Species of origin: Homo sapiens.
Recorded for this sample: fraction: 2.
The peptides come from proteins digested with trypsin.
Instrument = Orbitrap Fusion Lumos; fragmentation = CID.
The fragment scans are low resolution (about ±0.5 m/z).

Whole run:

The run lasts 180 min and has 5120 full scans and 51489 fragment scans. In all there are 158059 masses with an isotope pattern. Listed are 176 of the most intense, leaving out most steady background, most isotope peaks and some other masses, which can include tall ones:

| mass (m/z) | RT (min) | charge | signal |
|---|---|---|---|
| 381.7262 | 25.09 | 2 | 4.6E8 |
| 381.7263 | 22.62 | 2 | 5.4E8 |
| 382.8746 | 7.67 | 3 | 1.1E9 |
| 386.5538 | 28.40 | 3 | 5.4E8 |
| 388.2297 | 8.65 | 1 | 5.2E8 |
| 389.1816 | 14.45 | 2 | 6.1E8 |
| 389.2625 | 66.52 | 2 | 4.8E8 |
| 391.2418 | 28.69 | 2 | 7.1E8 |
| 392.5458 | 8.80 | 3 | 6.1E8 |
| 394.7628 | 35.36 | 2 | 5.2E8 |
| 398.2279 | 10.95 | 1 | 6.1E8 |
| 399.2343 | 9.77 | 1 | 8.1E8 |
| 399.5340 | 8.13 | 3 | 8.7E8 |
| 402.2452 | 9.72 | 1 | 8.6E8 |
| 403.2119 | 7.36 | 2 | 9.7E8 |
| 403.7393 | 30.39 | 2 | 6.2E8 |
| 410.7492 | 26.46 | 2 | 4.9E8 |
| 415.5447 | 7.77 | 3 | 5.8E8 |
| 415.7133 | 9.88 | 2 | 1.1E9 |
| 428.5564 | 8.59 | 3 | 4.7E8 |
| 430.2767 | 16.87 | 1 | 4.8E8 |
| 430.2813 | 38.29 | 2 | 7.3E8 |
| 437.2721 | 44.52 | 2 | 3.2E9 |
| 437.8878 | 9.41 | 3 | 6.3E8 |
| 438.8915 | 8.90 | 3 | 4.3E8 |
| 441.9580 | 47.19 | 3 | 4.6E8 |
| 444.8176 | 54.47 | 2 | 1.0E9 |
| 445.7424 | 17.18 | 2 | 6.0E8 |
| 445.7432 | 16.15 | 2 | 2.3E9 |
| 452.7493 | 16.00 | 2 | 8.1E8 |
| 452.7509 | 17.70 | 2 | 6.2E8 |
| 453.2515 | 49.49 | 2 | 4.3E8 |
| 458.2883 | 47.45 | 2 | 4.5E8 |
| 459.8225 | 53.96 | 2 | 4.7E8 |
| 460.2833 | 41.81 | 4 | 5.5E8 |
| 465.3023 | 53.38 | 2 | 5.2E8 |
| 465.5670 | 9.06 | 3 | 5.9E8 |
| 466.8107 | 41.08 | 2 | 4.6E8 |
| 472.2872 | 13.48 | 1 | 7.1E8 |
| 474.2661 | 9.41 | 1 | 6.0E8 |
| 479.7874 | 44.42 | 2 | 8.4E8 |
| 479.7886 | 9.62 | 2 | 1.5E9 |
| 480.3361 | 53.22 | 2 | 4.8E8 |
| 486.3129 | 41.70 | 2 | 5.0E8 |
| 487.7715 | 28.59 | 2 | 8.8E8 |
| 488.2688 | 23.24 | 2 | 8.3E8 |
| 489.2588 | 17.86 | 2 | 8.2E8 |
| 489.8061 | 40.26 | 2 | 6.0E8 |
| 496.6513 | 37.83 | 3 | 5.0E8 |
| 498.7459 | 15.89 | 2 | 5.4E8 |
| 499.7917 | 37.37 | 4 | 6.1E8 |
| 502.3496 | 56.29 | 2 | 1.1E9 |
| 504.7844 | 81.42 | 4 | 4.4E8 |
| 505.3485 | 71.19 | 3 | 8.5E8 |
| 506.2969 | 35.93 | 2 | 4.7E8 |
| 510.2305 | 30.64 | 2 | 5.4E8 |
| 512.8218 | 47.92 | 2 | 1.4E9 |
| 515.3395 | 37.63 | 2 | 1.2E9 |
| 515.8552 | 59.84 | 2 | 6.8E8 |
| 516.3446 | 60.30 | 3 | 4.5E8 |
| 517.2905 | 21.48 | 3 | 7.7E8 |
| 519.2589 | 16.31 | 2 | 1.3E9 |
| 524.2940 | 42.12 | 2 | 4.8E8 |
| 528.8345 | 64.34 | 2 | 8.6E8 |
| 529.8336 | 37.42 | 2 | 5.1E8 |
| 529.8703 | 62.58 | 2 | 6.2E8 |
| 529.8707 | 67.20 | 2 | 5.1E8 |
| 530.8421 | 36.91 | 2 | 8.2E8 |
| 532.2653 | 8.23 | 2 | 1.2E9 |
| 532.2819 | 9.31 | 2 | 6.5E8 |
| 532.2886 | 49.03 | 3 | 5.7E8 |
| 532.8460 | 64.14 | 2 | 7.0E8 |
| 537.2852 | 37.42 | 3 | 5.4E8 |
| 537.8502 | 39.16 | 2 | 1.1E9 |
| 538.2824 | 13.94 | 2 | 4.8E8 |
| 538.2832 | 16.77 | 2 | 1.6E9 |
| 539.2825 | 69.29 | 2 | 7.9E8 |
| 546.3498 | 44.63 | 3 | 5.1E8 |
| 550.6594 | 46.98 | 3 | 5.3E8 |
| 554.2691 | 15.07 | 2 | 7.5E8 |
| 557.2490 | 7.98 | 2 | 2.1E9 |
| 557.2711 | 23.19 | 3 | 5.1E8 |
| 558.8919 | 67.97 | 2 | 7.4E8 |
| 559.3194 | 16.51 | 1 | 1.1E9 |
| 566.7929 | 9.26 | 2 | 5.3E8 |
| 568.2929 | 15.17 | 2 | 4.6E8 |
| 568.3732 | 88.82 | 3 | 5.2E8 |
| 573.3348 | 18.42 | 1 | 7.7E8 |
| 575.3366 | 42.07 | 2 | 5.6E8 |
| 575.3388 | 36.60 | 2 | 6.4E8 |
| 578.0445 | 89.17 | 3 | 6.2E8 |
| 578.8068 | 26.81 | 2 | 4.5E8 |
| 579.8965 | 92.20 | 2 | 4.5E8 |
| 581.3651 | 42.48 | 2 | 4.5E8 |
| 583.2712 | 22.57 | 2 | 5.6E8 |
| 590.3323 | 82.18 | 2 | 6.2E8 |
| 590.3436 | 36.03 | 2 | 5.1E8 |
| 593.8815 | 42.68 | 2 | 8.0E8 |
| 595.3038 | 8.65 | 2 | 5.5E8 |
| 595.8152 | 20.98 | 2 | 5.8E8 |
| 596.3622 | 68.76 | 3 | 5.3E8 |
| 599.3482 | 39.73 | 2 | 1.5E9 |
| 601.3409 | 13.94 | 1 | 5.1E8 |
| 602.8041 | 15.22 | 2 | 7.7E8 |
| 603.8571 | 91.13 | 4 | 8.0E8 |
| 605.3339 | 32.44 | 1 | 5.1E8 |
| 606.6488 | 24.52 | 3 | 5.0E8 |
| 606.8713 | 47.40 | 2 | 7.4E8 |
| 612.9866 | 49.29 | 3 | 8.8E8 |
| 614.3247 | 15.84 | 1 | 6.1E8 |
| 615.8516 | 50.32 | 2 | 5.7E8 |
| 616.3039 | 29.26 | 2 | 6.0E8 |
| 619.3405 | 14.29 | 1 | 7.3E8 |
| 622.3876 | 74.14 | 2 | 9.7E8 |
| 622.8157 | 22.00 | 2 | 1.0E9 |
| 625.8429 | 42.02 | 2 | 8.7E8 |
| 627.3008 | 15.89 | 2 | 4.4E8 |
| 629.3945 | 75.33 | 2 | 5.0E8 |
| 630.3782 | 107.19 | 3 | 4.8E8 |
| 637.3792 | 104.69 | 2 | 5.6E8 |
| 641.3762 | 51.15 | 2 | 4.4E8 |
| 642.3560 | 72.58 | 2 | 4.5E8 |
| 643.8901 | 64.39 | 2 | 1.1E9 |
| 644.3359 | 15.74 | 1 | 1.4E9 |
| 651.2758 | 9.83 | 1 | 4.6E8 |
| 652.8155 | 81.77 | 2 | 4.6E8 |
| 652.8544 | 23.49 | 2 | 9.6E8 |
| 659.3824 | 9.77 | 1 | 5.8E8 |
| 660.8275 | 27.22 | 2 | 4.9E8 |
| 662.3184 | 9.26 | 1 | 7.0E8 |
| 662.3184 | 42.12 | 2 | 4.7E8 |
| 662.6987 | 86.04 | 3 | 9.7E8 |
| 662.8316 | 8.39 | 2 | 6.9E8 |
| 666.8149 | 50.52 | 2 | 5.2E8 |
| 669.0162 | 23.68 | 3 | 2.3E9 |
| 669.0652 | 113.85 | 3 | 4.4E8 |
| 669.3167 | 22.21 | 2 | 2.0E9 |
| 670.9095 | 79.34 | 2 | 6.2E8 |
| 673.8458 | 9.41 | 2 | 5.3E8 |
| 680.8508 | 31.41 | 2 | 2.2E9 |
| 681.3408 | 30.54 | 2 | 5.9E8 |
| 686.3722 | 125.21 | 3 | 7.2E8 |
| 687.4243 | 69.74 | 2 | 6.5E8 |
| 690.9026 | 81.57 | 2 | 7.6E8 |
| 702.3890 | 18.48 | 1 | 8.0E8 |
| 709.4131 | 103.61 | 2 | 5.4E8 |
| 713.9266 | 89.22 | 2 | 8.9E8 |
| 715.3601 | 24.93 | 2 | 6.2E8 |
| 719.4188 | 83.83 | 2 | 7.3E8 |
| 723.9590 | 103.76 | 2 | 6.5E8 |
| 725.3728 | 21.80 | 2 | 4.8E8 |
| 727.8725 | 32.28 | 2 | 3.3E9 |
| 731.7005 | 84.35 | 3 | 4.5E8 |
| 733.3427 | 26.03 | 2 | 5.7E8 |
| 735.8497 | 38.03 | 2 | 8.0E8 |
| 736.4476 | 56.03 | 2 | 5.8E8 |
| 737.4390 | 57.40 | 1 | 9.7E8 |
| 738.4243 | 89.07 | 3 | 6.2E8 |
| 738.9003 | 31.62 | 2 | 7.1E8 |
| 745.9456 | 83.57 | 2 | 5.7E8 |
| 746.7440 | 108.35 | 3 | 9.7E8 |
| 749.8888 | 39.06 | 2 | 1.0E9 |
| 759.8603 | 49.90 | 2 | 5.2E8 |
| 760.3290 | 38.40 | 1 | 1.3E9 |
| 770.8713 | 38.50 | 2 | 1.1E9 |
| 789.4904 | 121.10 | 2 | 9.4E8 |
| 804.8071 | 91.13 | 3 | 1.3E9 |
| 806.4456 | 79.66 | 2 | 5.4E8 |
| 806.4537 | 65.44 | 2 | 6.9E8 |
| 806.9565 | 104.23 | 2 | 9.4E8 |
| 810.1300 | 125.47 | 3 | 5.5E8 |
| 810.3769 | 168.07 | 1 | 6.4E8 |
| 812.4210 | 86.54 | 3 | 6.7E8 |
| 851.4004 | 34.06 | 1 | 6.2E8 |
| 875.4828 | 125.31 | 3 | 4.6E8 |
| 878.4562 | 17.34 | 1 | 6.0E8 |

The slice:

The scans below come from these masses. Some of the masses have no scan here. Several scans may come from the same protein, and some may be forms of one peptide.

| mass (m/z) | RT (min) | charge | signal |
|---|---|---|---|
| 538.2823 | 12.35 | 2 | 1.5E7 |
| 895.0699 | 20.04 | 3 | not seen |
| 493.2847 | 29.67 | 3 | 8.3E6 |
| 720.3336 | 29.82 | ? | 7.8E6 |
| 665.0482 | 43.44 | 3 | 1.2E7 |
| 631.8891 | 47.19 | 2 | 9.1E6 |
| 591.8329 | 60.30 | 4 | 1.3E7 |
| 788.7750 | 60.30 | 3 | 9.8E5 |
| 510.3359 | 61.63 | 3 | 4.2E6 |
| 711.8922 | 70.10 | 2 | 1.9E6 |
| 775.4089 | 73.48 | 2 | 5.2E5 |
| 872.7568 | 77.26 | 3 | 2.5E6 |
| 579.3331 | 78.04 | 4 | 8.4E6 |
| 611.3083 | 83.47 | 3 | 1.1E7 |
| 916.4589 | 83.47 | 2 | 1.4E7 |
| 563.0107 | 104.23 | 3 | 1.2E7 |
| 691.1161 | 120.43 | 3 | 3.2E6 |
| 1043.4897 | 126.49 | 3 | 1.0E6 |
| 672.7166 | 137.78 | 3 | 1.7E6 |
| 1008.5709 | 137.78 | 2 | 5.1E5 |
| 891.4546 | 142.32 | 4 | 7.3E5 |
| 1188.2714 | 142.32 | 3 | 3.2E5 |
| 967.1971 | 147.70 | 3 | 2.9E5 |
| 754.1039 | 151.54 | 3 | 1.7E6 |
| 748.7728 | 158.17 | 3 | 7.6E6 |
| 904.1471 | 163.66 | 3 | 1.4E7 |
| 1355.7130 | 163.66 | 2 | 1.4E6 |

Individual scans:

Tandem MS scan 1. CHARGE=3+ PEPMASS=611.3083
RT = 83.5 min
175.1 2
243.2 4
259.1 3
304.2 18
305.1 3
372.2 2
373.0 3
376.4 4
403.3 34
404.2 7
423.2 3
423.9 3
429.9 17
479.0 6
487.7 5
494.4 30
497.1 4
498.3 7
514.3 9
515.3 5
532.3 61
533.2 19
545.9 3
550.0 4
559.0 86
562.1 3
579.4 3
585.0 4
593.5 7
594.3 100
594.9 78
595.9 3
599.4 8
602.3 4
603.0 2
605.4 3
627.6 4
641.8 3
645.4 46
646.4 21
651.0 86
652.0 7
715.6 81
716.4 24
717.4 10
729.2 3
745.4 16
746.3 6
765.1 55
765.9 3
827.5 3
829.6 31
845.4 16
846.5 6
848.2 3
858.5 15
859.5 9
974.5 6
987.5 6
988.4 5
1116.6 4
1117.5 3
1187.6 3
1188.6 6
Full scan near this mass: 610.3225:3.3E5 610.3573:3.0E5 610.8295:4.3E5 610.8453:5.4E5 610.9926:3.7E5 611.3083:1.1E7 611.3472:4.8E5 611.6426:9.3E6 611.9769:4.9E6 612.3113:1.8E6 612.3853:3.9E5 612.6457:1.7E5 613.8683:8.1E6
Ion assignments: 175.1 is y(1)+, 304.2 is y(2)+, 403.3 is y(3)+, 404.2 is y(3)+ isotope, 423.2 is y(7)++, 429.9 is b(5)++, 487.7 is y(8)++, 494.4 is b(6)++, 514.3 is y(4)-H2O+, 532.3 is y(4)+, 533.2 is y(4)+ isotope, 559.0 is b(7)++, 594.3 is b(8)++, 641.8 is b(9)-H2O++, 645.4 is y(5)+, 646.4 is y(5)+ isotope, 651.0 is b(9)++, 715.6 is b(10)++, 745.4 is b(4)+, 746.3 is b(4)+ isotope, 765.1 is b(11)++, 829.6 is b(12)++, 845.4 is y(7)+, 846.5 is y(7)+ isotope, 858.5 is b(5)+, 859.5 is b(5)+ isotope, 974.5 is y(8)+, 987.5 is b(6)+, 988.4 is b(6)+ isotope, 1116.6 is b(7)+, 1117.5 is b(7)+ isotope, 1187.6 is b(8)+
Shortlist:
1. (tmt)-EQEELEEALEVER: 99%

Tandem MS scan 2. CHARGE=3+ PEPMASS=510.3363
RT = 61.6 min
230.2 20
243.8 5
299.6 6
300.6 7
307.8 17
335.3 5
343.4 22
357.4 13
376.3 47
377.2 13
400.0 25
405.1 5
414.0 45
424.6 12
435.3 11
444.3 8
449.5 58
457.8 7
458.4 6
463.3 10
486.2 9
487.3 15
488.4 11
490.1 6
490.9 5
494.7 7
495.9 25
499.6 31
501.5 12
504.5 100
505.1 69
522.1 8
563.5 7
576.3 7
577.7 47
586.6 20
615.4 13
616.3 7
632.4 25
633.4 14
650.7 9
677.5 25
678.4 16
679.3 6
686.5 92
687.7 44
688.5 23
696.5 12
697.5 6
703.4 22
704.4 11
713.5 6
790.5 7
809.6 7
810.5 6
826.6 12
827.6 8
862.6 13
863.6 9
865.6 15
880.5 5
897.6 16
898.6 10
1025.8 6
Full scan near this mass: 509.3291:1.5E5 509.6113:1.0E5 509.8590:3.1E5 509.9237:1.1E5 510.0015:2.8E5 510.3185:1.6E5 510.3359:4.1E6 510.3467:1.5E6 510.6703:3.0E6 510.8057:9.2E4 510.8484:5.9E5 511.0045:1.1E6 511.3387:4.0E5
Ion assignments: 357.4 is b(4)++, 376.3 is y(1)+, 377.2 is y(1)+ isotope, 414.0 is b(5)++, 449.5 is b(6)++, 487.3 is y(2)-NH3+, 563.5 is y(8)-H2O++, 577.7 is b(8)++, 615.4 is y(3)-NH3+, 616.3 is y(3)-NH3+ isotope, 632.4 is y(3)+, 633.4 is y(3)+ isotope, 696.5 is b(4)-NH3+, 697.5 is b(4)-NH3+ isotope, 703.4 is y(4)+, 704.4 is y(4)+ isotope, 713.5 is b(4)+, 809.6 is b(5)-NH3+, 826.6 is b(5)+, 827.6 is b(5)+ isotope, 897.6 is b(6)+, 898.6 is b(6)+ isotope, 1025.8 is b(7)+
Shortlist:
1. (tmt)-RLTLLAQQK(tmt): 99%

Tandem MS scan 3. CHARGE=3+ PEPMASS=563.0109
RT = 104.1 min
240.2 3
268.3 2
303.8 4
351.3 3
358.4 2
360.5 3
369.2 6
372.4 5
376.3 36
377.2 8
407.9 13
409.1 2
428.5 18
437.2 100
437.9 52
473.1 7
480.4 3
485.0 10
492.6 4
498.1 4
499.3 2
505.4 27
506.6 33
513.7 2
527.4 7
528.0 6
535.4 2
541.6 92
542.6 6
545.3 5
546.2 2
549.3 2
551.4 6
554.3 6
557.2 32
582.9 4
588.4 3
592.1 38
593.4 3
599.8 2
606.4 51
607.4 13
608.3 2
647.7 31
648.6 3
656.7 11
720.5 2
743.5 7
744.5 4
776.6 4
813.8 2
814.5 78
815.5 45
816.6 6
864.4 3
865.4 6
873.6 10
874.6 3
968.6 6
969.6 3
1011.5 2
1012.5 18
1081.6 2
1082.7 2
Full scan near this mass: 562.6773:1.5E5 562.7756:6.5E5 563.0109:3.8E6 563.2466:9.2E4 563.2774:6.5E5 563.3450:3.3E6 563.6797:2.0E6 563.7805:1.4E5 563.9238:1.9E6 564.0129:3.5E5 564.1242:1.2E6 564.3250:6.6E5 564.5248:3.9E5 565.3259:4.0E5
Ion assignments: 376.3 is y(1)+, 377.2 is y(1)+ isotope, 485.0 is y(5)++, 505.4 is b(2)+, 506.6 is b(6)++, 541.6 is y(6)++, 557.2 is precursor-H2O+++, 588.4 is b(3)-H2O+, 592.1 is y(7)++, 599.8 is b(7)++, 606.4 is b(3)+, 607.4 is b(3)+ isotope, 647.7 is b(8)-H2O++, 656.7 is b(8)++ or y(8)-H2O++, 968.6 is y(5)+, 969.6 is y(5)+ isotope, 1012.5 is b(6)+, 1081.6 is y(6)+
Shortlist:
1. (tmt)-QFTLRHWLK(tmt): 95%

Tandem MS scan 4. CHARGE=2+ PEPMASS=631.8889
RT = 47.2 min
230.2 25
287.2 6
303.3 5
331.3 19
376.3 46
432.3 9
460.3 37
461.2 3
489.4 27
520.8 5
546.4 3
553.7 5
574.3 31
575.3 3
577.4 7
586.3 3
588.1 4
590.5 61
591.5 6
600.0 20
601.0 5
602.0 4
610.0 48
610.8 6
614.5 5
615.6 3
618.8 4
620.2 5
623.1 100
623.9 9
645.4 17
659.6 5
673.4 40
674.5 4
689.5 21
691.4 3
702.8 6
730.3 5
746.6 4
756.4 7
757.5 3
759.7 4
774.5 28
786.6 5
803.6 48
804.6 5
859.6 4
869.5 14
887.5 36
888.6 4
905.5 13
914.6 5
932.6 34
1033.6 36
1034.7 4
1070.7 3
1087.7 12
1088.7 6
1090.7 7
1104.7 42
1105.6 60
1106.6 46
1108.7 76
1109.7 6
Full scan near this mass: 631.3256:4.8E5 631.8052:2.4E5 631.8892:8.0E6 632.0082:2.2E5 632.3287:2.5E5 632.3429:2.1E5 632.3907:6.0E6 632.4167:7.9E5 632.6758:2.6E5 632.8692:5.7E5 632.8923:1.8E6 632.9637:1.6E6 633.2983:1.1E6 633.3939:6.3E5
Ion assignments: 303.3 is a(1)+, 331.3 is b(1)+, 376.3 is y(1)+, 432.3 is a(2)+, 460.3 is b(2)+, 461.2 is b(2)+ isotope, 489.4 is y(2)+, 546.4 is a(3)+, 574.3 is b(3)+, 575.3 is b(3)+ isotope, 590.5 is y(3)+, 591.5 is y(3)+ isotope, 623.1 is precursor-H2O++, 645.4 is a(4)+, 673.4 is b(4)+, 674.5 is b(4)+ isotope, 689.5 is y(4)+, 756.4 is b(5)-H2O+, 774.5 is b(5)+, 786.6 is y(5)-NH3+, 803.6 is y(5)+, 804.6 is y(5)+ isotope, 859.6 is a(6)+, 869.5 is b(6)-H2O+, 887.5 is b(6)+, 888.6 is b(6)+ isotope, 914.6 is y(6)-H2O+, 932.6 is y(6)+
Shortlist:
1. (tmt)-TENVTLK(tmt): 99%

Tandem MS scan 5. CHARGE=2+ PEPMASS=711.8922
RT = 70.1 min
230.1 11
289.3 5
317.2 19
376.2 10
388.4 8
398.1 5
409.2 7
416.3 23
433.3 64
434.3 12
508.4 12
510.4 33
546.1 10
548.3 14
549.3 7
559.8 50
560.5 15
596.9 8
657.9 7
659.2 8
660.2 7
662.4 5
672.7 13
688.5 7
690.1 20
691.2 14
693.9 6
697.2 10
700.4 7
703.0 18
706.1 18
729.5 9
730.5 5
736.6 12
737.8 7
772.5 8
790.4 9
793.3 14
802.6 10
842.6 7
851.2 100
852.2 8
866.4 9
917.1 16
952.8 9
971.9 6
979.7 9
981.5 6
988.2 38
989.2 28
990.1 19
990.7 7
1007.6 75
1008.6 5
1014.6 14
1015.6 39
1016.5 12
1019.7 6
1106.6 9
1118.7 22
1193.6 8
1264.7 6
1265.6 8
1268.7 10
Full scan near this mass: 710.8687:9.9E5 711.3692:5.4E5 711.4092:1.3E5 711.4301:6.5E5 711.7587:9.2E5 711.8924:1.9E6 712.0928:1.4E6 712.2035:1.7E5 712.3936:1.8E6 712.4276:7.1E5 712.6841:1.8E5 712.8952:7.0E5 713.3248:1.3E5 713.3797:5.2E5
Ion assignments: 289.3 is a(1)+, 317.2 is b(1)+, 388.4 is a(2)+, 398.1 is b(2)-H2O+, 409.2 is y(3)+, 416.3 is b(2)+, 703.0 is precursor-H2O++, 772.5 is b(6)+, 990.7 is y(9)-NH3+, 1007.6 is y(9)+, 1008.6 is y(9)+ isotope, 1014.6 is b(8)+, 1106.6 is y(10)+
Shortlist:
1. (tmt)-SVPGTTLESFR: 55%

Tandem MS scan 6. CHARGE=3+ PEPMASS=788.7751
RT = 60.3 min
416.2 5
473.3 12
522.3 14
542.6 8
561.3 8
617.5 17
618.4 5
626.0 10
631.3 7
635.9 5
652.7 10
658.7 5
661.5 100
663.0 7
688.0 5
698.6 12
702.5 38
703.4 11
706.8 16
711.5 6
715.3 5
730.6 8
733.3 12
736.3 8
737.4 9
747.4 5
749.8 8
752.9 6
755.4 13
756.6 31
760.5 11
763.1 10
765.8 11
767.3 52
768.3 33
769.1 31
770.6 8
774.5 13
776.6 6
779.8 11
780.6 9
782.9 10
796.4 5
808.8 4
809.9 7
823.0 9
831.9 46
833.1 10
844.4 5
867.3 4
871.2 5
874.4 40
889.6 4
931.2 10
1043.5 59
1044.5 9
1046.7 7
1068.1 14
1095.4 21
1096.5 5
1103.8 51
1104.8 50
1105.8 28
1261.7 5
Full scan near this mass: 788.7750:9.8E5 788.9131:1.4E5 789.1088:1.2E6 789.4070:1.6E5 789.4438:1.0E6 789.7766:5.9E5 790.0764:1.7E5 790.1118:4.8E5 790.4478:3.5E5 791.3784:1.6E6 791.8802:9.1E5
Ion assignments: 522.3 is b(5)++, 617.5 is y(6)+, 618.4 is y(6)+ isotope, 626.0 is y(9)++, 661.5 is y(10)++, 702.5 is b(2)+, 703.4 is b(2)+ isotope, 767.3 is y(12)++, 782.9 is precursor-H2O+++, 823.0 is y(13)-H2O++, 831.9 is y(13)++, 874.4 is b(9)++, 889.6 is y(14)++, 931.2 is b(10)++, 1043.5 is b(5)+, 1044.5 is b(5)+ isotope, 1103.8 is y(8)+, 1261.7 is b(7)+
Shortlist:
1. (tmt)-K(tmt)DEPDAFK(tmt)ELGTGNR: 99%

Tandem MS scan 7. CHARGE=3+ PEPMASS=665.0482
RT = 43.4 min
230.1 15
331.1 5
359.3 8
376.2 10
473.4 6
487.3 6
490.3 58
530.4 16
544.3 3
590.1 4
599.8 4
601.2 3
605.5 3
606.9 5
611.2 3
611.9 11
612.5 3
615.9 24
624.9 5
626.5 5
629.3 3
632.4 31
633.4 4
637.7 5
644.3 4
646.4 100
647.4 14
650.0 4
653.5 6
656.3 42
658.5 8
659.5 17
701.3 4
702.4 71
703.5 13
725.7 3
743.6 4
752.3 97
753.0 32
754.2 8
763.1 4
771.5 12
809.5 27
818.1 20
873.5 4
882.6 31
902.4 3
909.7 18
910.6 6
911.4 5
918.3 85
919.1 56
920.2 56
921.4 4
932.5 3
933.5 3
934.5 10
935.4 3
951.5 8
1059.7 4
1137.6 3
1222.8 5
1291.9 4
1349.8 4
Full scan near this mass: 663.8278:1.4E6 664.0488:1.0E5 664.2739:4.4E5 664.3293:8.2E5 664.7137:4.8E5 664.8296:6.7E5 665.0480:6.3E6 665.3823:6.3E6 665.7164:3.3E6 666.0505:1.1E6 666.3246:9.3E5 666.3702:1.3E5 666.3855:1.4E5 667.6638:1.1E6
Ion assignments: nothing assigned
Shortlist: unidentified

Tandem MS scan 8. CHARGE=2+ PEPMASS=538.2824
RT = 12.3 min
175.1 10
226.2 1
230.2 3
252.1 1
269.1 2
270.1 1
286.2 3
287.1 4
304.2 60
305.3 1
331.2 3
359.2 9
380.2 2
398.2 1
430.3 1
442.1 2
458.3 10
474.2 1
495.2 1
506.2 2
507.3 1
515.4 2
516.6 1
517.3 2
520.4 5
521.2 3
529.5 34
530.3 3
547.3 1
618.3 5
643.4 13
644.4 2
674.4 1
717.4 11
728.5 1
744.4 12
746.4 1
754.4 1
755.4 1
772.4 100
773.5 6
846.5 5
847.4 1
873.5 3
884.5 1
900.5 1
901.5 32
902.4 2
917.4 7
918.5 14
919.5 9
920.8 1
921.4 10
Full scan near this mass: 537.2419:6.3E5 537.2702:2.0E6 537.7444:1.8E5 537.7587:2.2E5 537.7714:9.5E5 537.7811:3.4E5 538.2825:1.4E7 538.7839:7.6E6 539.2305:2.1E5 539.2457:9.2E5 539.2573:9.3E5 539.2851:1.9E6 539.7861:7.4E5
Ion assignments: 175.1 is y(1)+, 286.2 is y(2)-H2O+, 287.1 is y(2)-NH3+, 304.2 is y(2)+, 331.2 is a(1)+, 359.2 is b(1)+, 458.3 is b(2)+, 529.5 is precursor-H2O++, 618.3 is y(5)+, 643.4 is b(4)+, 644.4 is b(4)+ isotope, 717.4 is y(6)+, 744.4 is a(5)+, 772.4 is b(5)+, 773.5 is b(5)+ isotope, 873.5 is a(6)+, 901.5 is b(6)+, 902.4 is b(6)+ isotope
Shortlist:
1. (tmt)-EVANEER: 99%

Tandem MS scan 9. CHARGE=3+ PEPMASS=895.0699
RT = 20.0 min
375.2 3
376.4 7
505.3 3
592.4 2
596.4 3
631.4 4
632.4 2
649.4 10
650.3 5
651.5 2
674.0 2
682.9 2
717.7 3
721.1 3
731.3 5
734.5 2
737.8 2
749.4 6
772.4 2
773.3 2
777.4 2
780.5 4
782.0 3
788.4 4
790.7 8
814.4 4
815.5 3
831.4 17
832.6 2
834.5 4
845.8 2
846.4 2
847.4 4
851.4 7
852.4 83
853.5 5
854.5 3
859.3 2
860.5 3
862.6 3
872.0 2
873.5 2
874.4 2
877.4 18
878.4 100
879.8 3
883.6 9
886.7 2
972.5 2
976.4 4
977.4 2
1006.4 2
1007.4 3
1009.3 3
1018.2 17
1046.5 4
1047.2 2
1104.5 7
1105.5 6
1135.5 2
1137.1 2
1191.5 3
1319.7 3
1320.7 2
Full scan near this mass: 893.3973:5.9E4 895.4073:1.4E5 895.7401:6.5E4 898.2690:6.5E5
Ion assignments: 376.4 is y(1)+, 505.3 is y(2)+, 592.4 is y(3)+, 596.4 is b(10)++, 649.4 is y(4)+, 650.3 is y(4)+ isotope, 790.7 is y(12)++, 847.4 is b(7)+, 873.5 is y(6)-H2O+, 976.4 is b(8)+, 977.4 is b(8)+ isotope, 1006.4 is y(7)+, 1018.2 is b(17)++ or y(16)-H2O++, 1046.5 is b(18)++, 1104.5 is b(9)+, 1105.5 is b(9)+ isotope, 1135.5 is y(8)+, 1191.5 is b(10)+, 1319.7 is b(11)+, 1320.7 is b(11)+ isotope
Shortlist:
1. (tmt)-SADGASEEQSQNDEDNQGSEK(tmt): 99%

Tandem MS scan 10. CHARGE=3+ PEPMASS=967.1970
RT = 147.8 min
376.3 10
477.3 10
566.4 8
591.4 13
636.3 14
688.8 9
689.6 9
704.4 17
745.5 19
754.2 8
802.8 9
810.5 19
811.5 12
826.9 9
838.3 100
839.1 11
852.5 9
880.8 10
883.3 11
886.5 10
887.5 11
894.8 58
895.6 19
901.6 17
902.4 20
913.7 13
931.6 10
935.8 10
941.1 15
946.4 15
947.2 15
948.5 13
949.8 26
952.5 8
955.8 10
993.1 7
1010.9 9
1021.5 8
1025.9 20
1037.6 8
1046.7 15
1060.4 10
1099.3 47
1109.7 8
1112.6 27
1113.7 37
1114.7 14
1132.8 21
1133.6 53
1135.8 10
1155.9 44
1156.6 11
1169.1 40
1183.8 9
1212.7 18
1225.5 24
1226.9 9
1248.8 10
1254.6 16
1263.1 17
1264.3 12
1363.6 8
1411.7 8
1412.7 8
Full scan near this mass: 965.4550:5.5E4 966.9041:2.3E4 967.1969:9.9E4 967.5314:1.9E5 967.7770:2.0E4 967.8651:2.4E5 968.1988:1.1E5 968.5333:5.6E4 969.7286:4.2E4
Ion assignments: 376.3 is y(1)+, 477.3 is y(2)+, 566.4 is b(3)-NH3+, 591.4 is y(3)+, 688.8 is b(10)++, 704.4 is y(4)+, 745.5 is b(11)++, 802.8 is b(12)++, 810.5 is b(5)+, 811.5 is b(5)+ isotope, 826.9 is y(12)++, 838.3 is b(13)++, 883.3 is y(13)++, 894.8 is b(14)++, 948.5 is y(6)-NH3+, 1112.6 is y(7)+, 1135.8 is b(8)+, 1225.5 is y(8)+, 1248.8 is b(9)+, 1263.1 is b(20)++
Shortlist:
1. (tmt)-HSEQVPDILQLNAIFNM(ox)LNTK(tmt): 99%

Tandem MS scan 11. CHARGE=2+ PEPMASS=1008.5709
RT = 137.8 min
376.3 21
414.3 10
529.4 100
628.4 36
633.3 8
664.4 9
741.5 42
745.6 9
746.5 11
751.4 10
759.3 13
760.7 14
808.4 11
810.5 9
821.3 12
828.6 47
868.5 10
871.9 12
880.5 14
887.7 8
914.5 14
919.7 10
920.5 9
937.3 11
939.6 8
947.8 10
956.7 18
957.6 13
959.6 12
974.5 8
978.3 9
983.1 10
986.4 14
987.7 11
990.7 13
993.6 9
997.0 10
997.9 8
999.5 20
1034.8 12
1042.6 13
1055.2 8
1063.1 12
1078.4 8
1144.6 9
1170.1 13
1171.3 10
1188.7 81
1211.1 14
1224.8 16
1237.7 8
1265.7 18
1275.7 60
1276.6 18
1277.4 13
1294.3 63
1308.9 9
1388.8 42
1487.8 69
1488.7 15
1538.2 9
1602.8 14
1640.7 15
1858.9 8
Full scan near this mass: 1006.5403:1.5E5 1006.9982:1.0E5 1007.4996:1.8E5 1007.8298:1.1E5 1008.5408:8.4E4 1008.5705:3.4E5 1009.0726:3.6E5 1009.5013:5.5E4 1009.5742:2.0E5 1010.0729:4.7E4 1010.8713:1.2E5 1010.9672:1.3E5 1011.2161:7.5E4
Ion assignments: 414.3 is b(2)+, 529.4 is b(3)+, 628.4 is b(4)+, 664.4 is y(6)+, 741.5 is b(5)+, 751.4 is y(7)+, 810.5 is b(6)-H2O+, 828.6 is b(6)+, 959.6 is y(9)-H2O+, 999.5 is precursor-H2O++, 1188.7 is y(11)+, 1265.7 is b(10)+, 1275.7 is y(12)+, 1276.6 is y(12)+ isotope, 1388.8 is y(13)+, 1487.8 is y(14)+, 1488.7 is y(14)+ isotope, 1602.8 is y(15)+
Shortlist:
1. (tmt)-ALDVLSPNLISTSMLGR: 90%

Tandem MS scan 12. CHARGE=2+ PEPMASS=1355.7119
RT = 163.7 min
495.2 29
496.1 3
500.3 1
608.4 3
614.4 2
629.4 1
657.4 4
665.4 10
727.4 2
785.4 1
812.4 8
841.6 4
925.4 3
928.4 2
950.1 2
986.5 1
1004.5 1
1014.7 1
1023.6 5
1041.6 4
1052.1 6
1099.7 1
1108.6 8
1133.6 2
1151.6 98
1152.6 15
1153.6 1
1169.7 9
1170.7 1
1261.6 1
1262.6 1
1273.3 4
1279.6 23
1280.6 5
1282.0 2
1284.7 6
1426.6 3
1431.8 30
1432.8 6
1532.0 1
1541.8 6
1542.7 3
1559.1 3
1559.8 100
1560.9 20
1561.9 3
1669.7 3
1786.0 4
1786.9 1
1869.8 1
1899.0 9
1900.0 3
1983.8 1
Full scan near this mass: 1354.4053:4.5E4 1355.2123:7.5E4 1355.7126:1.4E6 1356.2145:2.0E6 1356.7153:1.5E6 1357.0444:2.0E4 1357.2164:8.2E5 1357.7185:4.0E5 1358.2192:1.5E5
Ion assignments: 495.2 is y(4)+, 496.1 is y(4)+ isotope, 608.4 is y(5)+, 614.4 is b(4)+, 665.4 is y(6)+, 812.4 is y(7)+, 841.6 is b(6)+, 925.4 is y(8)+, 1023.6 is b(8)-H2O+, 1041.6 is b(8)+, 1133.6 is y(10)-H2O+, 1151.6 is y(10)+, 1152.6 is y(10)+ isotope, 1169.7 is b(9)+, 1170.7 is b(9)+ isotope, 1261.6 is y(11)-H2O+, 1279.6 is y(11)+, 1280.6 is y(11)+ isotope, 1284.7 is b(10)+, 1426.6 is y(12)+, 1431.8 is b(11)+, 1432.8 is b(11)+ isotope, 1541.8 is y(13)+, 1542.7 is y(13)+ isotope, 1559.8 is b(12)+, 1560.9 is b(12)+ isotope, 1669.7 is y(14)+, 1786.0 is b(14)+, 1786.9 is b(14)+ isotope, 1899.0 is b(15)+, 1900.0 is b(15)+ isotope
Shortlist:
1. (tmt)-ATLVLNSLQDFQPELFGLPSYE: 99%

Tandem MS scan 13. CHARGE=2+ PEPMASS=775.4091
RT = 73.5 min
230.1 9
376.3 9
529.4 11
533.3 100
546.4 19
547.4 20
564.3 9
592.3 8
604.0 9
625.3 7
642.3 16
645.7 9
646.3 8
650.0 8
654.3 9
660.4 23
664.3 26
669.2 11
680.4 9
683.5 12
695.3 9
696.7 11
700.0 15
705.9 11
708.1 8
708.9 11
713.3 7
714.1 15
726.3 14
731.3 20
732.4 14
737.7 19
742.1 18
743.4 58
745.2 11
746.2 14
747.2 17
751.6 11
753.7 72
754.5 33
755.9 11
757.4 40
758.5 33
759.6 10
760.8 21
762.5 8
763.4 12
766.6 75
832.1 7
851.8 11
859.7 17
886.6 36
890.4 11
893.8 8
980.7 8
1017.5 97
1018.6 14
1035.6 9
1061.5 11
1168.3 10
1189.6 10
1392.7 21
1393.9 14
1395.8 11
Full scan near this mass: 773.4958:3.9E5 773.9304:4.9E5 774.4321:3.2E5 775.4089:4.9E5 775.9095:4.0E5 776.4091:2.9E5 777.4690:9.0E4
Ion assignments: 376.3 is y(1)+, 529.4 is y(3)-H2O+, 533.3 is b(3)+, 547.4 is y(3)+, 642.3 is y(4)-H2O+, 646.3 is b(4)-H2O+, 660.4 is y(4)+, 664.3 is b(4)+, 743.4 is b(5)-H2O+, 766.6 is precursor-H2O++, 886.6 is y(6)+, 890.4 is b(6)+, 1017.5 is y(7)+, 1018.6 is y(7)+ isotope, 1189.6 is y(9)+
Shortlist:
1. (tmt)-MGDMPEINGK(tmt): 99%

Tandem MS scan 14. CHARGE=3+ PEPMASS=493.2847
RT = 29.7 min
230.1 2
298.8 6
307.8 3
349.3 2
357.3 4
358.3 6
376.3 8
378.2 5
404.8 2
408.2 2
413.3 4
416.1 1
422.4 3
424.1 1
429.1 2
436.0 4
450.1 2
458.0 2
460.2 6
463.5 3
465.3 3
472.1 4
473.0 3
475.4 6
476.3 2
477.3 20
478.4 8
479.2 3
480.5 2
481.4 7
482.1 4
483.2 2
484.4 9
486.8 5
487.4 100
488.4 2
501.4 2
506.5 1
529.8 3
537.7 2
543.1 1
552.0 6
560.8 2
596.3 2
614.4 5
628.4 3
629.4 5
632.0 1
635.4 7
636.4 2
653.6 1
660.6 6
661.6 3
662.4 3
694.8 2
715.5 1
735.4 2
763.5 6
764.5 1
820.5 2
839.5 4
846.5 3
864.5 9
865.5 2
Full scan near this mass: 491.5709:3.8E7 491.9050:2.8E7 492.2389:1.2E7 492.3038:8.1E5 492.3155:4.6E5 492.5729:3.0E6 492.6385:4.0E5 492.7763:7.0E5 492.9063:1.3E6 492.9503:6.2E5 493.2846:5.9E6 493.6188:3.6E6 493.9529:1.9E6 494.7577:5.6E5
Ion assignments: 376.3 is y(1)+, 422.4 is y(5)++, 477.3 is y(2)+, 478.4 is y(2)+ isotope, 486.8 is y(6)++, 552.0 is b(7)++, 614.4 is y(3)+, 635.4 is b(3)+, 636.4 is b(3)+ isotope, 715.5 is y(4)+, 763.5 is b(4)+, 764.5 is b(4)+ isotope, 846.5 is b(5)-H2O+, 864.5 is b(5)+, 865.5 is b(5)+ isotope
Shortlist:
1. (tmt)-YIEQTHTK(tmt): 99%

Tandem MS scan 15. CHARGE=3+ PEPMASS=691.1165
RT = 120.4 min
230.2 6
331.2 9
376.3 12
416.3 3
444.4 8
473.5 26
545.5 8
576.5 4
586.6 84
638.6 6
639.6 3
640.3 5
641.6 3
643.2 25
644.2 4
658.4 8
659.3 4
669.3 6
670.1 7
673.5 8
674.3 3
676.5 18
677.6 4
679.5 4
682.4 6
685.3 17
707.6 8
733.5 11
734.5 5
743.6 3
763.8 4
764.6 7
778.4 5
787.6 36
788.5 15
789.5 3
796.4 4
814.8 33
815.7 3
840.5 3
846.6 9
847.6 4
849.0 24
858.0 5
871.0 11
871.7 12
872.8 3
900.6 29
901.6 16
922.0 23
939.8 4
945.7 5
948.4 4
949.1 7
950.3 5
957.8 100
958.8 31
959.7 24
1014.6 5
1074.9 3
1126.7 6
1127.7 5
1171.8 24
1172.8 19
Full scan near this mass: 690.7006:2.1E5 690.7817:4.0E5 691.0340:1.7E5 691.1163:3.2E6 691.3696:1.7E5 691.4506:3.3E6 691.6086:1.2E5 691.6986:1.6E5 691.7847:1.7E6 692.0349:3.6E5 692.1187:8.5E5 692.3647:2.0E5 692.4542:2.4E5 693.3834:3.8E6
Ion assignments: 331.2 is b(1)+, 376.3 is y(1)+, 416.3 is a(2)+, 444.4 is b(2)+, 473.5 is y(4)++, 545.5 is b(3)+, 586.6 is y(6)++, 640.3 is b(4)-H2O+, 643.2 is y(7)++, 658.4 is b(4)+, 659.3 is b(4)+ isotope, 670.1 is b(10)++, 685.3 is precursor-H2O+++, 707.6 is y(8)++, 733.5 is y(2)+, 734.5 is y(2)+ isotope, 787.6 is b(5)+, 788.5 is b(5)+ isotope, 814.8 is y(10)++, 846.6 is y(3)+, 847.6 is y(3)+ isotope, 849.0 is b(11)++, 871.0 is y(11)++, 900.6 is b(6)+, 901.6 is b(6)+ isotope, 945.7 is y(4)+, 1074.9 is y(5)+, 1126.7 is b(8)+, 1127.7 is b(8)+ isotope, 1171.8 is y(6)+, 1172.8 is y(6)+ isotope
Shortlist:
1. (tmt)-TITIEIPEVLK(tmt)K(tmt): 99%

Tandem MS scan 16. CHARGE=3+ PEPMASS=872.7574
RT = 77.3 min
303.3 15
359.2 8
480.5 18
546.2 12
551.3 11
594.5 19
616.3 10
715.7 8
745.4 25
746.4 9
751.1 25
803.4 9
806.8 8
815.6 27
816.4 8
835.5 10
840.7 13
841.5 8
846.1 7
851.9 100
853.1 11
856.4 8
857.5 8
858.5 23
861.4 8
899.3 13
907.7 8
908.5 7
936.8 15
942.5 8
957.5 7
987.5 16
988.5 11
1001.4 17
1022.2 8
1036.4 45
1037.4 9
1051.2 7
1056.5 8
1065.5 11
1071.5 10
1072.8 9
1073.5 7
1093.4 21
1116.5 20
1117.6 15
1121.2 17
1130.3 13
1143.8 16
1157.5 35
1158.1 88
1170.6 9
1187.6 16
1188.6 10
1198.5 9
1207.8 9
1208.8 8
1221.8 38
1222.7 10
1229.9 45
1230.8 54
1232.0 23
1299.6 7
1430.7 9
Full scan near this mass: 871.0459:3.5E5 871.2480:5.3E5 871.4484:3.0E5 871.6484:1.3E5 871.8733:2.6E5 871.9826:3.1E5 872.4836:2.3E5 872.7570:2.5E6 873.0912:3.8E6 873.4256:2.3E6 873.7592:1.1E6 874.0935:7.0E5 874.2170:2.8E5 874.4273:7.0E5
Compared with scan 1, the neutral mass is about 784.35 Da heavier. The peaks in common include that scan's b(4)+, b(5)+, b(6)+ and b(7)+. Moved by the same mass, divided by the ion's charge: scan 1's b(11)++ to 1157.5 (b(17)++ here), b(12)++ to 1221.8 (b(18)++ here), y(7)++ to 815.6 (y(13)++ here).
Ion assignments: 303.3 is y(2)+, 359.2 is b(1)+, 480.5 is y(7)++, 546.2 is y(4)+, 594.5 is y(9)++, 616.3 is b(3)+, 745.4 is b(4)+, 746.4 is b(4)+ isotope, 751.1 is y(12)++, 803.4 is y(6)+, 815.6 is y(13)++, 858.5 is b(5)+, 907.7 is b(13)++, 936.8 is y(15)++, 942.5 is y(7)-NH3+, 987.5 is b(6)+, 988.5 is b(6)+ isotope, 1001.4 is y(16)++, 1036.4 is b(15)++, 1056.5 is y(17)-H2O++, 1065.5 is y(17)++, 1071.5 is y(8)-NH3+, 1093.4 is b(16)++, 1116.5 is b(7)+, 1117.6 is b(7)+ isotope, 1157.5 is b(17)++, 1170.6 is b(8)-NH3+ or y(9)-NH3+, 1187.6 is y(9)+ or b(8)+, 1221.8 is b(18)++, 1299.6 is y(10)-NH3+
Shortlist:
1. (tmt)-EQEELEEALEVERQENEQR: 99%

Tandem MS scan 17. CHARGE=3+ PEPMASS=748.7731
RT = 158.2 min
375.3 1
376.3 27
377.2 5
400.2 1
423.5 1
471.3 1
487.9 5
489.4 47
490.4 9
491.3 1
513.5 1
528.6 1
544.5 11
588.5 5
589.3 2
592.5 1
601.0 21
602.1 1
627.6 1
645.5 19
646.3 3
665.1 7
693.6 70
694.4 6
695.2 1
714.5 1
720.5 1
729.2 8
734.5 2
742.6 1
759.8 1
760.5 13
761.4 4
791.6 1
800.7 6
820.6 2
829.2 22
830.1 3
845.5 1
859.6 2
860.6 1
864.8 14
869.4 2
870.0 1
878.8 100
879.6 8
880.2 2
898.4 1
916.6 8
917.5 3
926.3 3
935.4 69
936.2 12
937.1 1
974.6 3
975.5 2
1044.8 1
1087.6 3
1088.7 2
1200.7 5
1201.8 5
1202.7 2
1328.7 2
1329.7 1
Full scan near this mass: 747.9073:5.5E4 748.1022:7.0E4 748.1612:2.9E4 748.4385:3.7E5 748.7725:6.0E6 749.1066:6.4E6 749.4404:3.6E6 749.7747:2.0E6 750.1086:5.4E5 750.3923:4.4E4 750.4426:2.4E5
Ion assignments: 376.3 is y(1)+, 377.2 is y(1)+ isotope, 489.4 is y(2)+, 490.4 is y(2)+ isotope, 544.5 is b(8)++, 588.5 is y(3)+, 589.3 is y(3)+ isotope, 601.0 is b(9)++, 645.5 is y(4)+, 646.3 is y(4)+ isotope, 665.1 is b(10)++, 693.6 is b(11)++, 760.5 is y(5)+, 761.4 is y(5)+ isotope, 800.7 is b(13)++, 829.2 is b(14)++, 859.6 is y(6)+, 860.6 is y(6)+ isotope, 878.8 is b(15)++, 916.6 is y(7)+, 917.5 is y(7)+ isotope, 935.4 is b(16)++, 974.6 is b(7)+, 975.5 is b(7)+ isotope, 1087.6 is b(8)+, 1088.7 is b(8)+ isotope, 1200.7 is b(9)+, 1328.7 is b(10)+, 1329.7 is b(10)+ isotope
Shortlist:
1. (tmt)-LQGSVMELLQGVDGVIK(tmt): 99%

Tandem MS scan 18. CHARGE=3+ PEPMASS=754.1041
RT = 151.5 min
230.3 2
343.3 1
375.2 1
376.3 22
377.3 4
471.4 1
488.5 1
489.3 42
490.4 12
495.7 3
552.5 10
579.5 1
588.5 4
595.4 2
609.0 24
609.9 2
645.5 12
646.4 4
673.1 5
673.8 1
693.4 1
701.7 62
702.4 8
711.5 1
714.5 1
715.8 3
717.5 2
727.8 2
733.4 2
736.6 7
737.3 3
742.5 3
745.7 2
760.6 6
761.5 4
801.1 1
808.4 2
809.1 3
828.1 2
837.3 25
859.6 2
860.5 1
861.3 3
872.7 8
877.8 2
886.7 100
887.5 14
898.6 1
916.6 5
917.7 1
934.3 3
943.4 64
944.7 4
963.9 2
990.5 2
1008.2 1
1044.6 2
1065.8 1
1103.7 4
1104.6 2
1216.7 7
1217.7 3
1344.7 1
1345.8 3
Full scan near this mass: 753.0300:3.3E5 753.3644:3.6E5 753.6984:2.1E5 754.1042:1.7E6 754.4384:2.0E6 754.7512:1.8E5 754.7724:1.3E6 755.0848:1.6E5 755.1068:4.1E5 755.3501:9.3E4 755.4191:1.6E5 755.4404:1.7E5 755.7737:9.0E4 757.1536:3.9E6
Against scan 17, this peptide measures about 15.99 Da heavier. Shared peaks include that scan's y(1)+, y(2)+, y(3)+, y(4)+, y(5)+ and y(7)+. Shifted by that mass, divided by the ion's charge: that scan's b(7)+ to 990.5, b(8)+ to 1103.7, b(8)++ to 552.5, b(9)+ to 1216.7, b(9)++ to 609.0.
Ion assignments: 376.3 is y(1)+, 377.3 is y(1)+ isotope, 489.3 is y(2)+, 490.4 is y(2)+ isotope, 552.5 is b(8)++, 588.5 is y(3)+, 609.0 is b(9)++, 645.5 is y(4)+, 646.4 is y(4)+ isotope, 673.1 is b(10)++, 701.7 is b(11)++, 714.5 is b(5)+, 742.5 is y(5)-H2O+, 760.6 is y(5)+, 828.1 is b(14)-H2O++, 837.3 is b(14)++, 886.7 is b(15)++, 887.5 is y(15)-NH3++, 916.6 is y(7)+, 917.7 is y(7)+ isotope, 943.4 is b(16)++, 990.5 is b(7)+, 1103.7 is b(8)+, 1104.6 is b(8)+ isotope, 1216.7 is b(9)+, 1217.7 is b(9)+ isotope, 1344.7 is b(10)+
Shortlist:
1. (tmt)-LQGSVM(ox)ELLQGVDGVIK(tmt): 99%

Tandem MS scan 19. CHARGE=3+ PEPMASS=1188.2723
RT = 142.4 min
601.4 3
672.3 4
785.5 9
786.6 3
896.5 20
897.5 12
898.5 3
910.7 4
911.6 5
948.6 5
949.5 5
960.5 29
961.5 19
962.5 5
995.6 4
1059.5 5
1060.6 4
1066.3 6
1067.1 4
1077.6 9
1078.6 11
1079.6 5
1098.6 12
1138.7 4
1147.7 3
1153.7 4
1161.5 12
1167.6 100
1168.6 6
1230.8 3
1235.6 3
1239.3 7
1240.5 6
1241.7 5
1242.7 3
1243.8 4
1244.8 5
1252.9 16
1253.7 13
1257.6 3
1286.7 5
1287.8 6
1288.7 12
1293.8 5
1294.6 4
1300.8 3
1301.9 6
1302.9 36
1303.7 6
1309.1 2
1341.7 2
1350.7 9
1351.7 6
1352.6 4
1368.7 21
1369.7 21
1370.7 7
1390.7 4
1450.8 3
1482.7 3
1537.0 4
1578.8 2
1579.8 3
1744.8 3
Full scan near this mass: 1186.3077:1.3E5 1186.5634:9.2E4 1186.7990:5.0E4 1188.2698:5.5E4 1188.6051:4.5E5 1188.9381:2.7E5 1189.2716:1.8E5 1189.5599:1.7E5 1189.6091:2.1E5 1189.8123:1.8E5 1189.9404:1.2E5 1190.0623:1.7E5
Ion assignments: 601.4 is b(3)+, 672.3 is b(4)+, 785.5 is b(5)+, 786.6 is b(5)+ isotope, 948.6 is b(6)+, 960.5 is y(8)+, 961.5 is y(8)+ isotope, 1077.6 is b(7)+, 1240.5 is b(8)+, 1241.7 is b(8)+ isotope, 1252.9 is b(19)++, 1368.7 is b(9)+, 1369.7 is b(9)+ isotope, 1578.8 is b(11)+, 1579.8 is b(11)+ isotope
Shortlist:
1. (tmt)-LEEALYEYQPLQIETYGPHVPELEM(ox)LGR: 90%

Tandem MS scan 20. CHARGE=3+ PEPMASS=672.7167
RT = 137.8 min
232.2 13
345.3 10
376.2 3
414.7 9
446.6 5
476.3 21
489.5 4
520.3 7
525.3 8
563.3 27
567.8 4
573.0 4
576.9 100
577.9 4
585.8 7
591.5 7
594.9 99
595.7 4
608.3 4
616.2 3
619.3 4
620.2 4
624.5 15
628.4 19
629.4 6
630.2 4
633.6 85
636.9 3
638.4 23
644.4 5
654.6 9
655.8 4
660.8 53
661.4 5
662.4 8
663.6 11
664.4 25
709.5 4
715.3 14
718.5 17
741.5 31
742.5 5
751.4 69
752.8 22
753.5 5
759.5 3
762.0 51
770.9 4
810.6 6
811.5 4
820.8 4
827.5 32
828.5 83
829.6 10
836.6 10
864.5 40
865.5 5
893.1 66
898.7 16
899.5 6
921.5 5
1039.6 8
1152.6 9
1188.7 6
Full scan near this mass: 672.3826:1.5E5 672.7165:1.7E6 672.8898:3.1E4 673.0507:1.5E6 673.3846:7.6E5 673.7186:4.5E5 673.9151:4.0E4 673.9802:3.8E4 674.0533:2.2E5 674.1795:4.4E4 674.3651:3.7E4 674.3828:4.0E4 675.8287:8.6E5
Same neutral mass as scan 11, at another charge and at about the same time. The peaks in common include scan 11's b(4)+, b(5)+, b(6)+, y(6)+, y(7)+ and y(11)+.
Ion assignments: 232.2 is y(2)+, 345.3 is y(3)+, 376.2 is y(7)++, 414.7 is b(6)++, 476.3 is y(4)+, 489.5 is y(9)++, 520.3 is b(8)++, 563.3 is y(5)+, 576.9 is b(9)++, 585.8 is y(11)-H2O++, 594.9 is y(11)++, 624.5 is b(10)-H2O++, 628.4 is b(4)+, 633.6 is b(10)++, 638.4 is y(12)++, 664.4 is y(6)+, 718.5 is b(12)-H2O++, 741.5 is b(5)+, 742.5 is b(5)+ isotope, 751.4 is y(7)+, 762.0 is b(13)-H2O++, 770.9 is b(13)++, 810.6 is b(6)-H2O+, 811.5 is b(6)-H2O+ isotope, 827.5 is b(14)-H2O++, 828.5 is b(6)+, 829.6 is b(6)+ isotope, 836.6 is b(14)++, 864.5 is y(8)+, 865.5 is y(8)+ isotope, 893.1 is b(15)++, 921.5 is b(16)++, 1039.6 is b(8)+, 1152.6 is b(9)+, 1188.7 is y(11)+
Shortlist:
1. (tmt)-ALDVLSPNLISTSMLGR: 99%

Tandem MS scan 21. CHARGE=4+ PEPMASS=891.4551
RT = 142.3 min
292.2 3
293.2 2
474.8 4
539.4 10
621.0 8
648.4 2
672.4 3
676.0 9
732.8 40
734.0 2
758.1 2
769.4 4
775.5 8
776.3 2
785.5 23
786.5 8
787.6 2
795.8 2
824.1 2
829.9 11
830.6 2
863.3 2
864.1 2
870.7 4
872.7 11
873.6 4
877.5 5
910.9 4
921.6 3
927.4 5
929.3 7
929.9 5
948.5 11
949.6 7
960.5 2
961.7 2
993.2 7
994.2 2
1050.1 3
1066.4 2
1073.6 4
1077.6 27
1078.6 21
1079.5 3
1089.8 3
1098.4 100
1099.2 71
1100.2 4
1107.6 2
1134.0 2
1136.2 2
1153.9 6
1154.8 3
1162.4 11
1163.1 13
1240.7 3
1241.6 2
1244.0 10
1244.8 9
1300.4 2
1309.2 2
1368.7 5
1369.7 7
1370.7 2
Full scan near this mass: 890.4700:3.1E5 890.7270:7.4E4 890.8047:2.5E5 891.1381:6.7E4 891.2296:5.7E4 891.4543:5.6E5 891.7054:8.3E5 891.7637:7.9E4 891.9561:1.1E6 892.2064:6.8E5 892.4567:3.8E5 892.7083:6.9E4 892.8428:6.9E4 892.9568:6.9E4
The same neutral mass as scan 19, in a different charge state and at about the same time. Recurring here: scan 19's b(4)+, b(5)+, b(6)+, b(7)+, b(8)+, b(9)+ and y(8)+.
Ion assignments: 539.4 is b(7)++ or y(14)+++, 672.4 is b(4)+, 676.0 is y(12)++, 732.8 is y(19)+++, 785.5 is b(5)+, 786.5 is b(5)+ isotope, 829.9 is y(21)+++, 872.7 is y(15)++ or y(22)+++, 948.5 is b(6)+, 949.6 is b(6)+ isotope, 960.5 is y(8)+, 993.2 is y(17)++, 1077.6 is b(7)+, 1078.6 is b(7)+ isotope, 1098.4 is y(19)++, 1162.4 is y(20)++, 1240.7 is b(8)+, 1241.6 is b(8)+ isotope, 1244.0 is y(21)++ or b(19)-H2O++, 1368.7 is b(9)+
Shortlist:
1. (tmt)-LEEALYEYQPLQIETYGPHVPELEM(ox)LGR: 99%

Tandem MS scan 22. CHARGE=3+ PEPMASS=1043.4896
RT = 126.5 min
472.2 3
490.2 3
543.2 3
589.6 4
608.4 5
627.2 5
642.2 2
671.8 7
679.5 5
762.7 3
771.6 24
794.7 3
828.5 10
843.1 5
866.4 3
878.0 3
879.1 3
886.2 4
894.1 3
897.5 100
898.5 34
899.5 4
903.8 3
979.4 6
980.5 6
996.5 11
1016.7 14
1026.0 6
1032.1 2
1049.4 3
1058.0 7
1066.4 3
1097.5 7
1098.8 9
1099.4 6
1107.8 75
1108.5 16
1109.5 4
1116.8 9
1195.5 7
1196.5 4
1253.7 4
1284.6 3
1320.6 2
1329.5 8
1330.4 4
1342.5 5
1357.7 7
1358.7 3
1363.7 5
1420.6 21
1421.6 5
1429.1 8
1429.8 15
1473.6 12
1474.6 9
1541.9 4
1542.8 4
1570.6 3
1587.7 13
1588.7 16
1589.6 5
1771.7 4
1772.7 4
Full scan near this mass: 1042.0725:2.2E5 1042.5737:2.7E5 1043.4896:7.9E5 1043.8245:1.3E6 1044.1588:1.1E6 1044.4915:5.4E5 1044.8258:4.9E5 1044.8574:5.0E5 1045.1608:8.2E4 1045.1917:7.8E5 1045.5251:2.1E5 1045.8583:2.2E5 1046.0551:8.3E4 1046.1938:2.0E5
Ion assignments: 472.2 is y(4)+, 543.2 is y(5)+, 679.5 is y(12)++, 771.6 is y(14)++, 828.5 is y(15)++, 843.1 is b(12)++, 866.4 is b(5)+, 894.1 is y(16)++, 897.5 is y(8)+, 898.5 is y(8)+ isotope, 979.4 is b(6)+, 996.5 is y(9)+, 1016.7 is b(15)++, 1032.1 is y(18)++, 1058.0 is b(16)-H2O++, 1066.4 is b(7)+, 1097.5 is y(10)+, 1107.8 is b(17)-H2O++, 1116.8 is b(17)++, 1195.5 is b(8)+, 1196.5 is b(8)+ isotope, 1284.6 is b(20)-H2O++, 1329.5 is b(21)++, 1342.5 is b(9)+, 1357.7 is y(12)+, 1358.7 is y(12)+ isotope, 1363.7 is b(22)-H2O++, 1420.6 is b(23)-H2O++ or b(23)-NH3++, 1429.1 is b(23)++, 1473.6 is b(10)+, 1474.6 is b(10)+ isotope, 1541.9 is y(14)+, 1542.8 is y(14)+ isotope, 1570.6 is b(11)-NH3+, 1587.7 is b(11)+, 1588.7 is b(11)+ isotope, 1771.7 is b(13)+, 1772.7 is b(13)+ isotope
Shortlist:
1. (tmt)-EC(cam)TMDLSEFMNPSPYTVPQEASLPR: 99%

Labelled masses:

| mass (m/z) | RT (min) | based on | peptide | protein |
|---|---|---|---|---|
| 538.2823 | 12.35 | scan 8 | (tmt)-EVANEER | ARHGEF28 |
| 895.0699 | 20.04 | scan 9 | (tmt)-SADGASEEQSQNDEDNQGSEK(tmt) | MRPS27 |
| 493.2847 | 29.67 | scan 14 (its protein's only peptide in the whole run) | (tmt)-YIEQTHTK(tmt) | RBBP8 (rests on one peptide) |
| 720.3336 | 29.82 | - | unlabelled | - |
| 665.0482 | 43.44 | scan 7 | unlabelled | - |
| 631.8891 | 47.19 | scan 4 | (tmt)-TENVTLK(tmt) | TRIM5 |
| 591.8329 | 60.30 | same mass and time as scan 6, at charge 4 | (tmt)-K(tmt)DEPDAFK(tmt)ELGTGNR | P4HA1 |
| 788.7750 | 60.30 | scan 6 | (tmt)-K(tmt)DEPDAFK(tmt)ELGTGNR | P4HA1 |
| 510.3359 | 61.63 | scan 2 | (tmt)-RLTLLAQQK(tmt) | ACSL4 |
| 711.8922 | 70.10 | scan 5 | (tmt)-SVPGTTLESFR (uncertain) | ARHGEF28, if the peptide is right |
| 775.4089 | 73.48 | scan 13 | (tmt)-MGDMPEINGK(tmt) | UBP1 |
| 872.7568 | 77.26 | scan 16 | (tmt)-EQEELEEALEVERQENEQR | MNAT1 |
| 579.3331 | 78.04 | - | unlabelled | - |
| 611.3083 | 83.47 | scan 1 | (tmt)-EQEELEEALEVER | MNAT1 |
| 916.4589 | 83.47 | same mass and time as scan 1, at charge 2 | (tmt)-EQEELEEALEVER | MNAT1 |
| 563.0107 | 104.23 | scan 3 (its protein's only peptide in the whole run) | (tmt)-QFTLRHWLK(tmt) | SLC6A3 (rests on one peptide) |
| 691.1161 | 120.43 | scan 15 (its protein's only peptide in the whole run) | (tmt)-TITIEIPEVLK(tmt)K(tmt) | MSL3 (rests on one peptide) |
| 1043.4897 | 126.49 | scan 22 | (tmt)-EC(cam)TMDLSEFMNPSPYTVPQEASLPR | CLCN7 |
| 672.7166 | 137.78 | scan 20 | (tmt)-ALDVLSPNLISTSMLGR | RNASEH2A |
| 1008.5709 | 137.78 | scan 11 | (tmt)-ALDVLSPNLISTSMLGR | RNASEH2A |
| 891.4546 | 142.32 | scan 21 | (tmt)-LEEALYEYQPLQIETYGPHVPELEM(ox)LGR | MNAT1 |
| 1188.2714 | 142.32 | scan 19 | (tmt)-LEEALYEYQPLQIETYGPHVPELEM(ox)LGR | MNAT1 |
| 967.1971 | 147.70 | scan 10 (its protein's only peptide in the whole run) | (tmt)-HSEQVPDILQLNAIFNM(ox)LNTK(tmt) | CASP1 (rests on one peptide) |
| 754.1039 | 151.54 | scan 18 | (tmt)-LQGSVM(ox)ELLQGVDGVIK(tmt) | TRIM5 |
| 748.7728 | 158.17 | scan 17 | (tmt)-LQGSVMELLQGVDGVIK(tmt) | TRIM5 |
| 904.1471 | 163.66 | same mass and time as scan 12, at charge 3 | (tmt)-ATLVLNSLQDFQPELFGLPSYE | PUDP |
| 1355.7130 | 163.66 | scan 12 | (tmt)-ATLVLNSLQDFQPELFGLPSYE | PUDP |

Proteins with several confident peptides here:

- Scans 1, 16, 19 and 21: 3 peptides of CDK-activating kinase assembly factor MAT1 (MNAT1, P51948). These scans cover residues 143-161 and 241-268 of its 309 residues.
- Scans 4, 17 and 18: 2 peptides of Tripartite motif-containing protein 5 (TRIM5, Q9C035). These scans cover residues 239-255 and 257-263 of its 493 residues.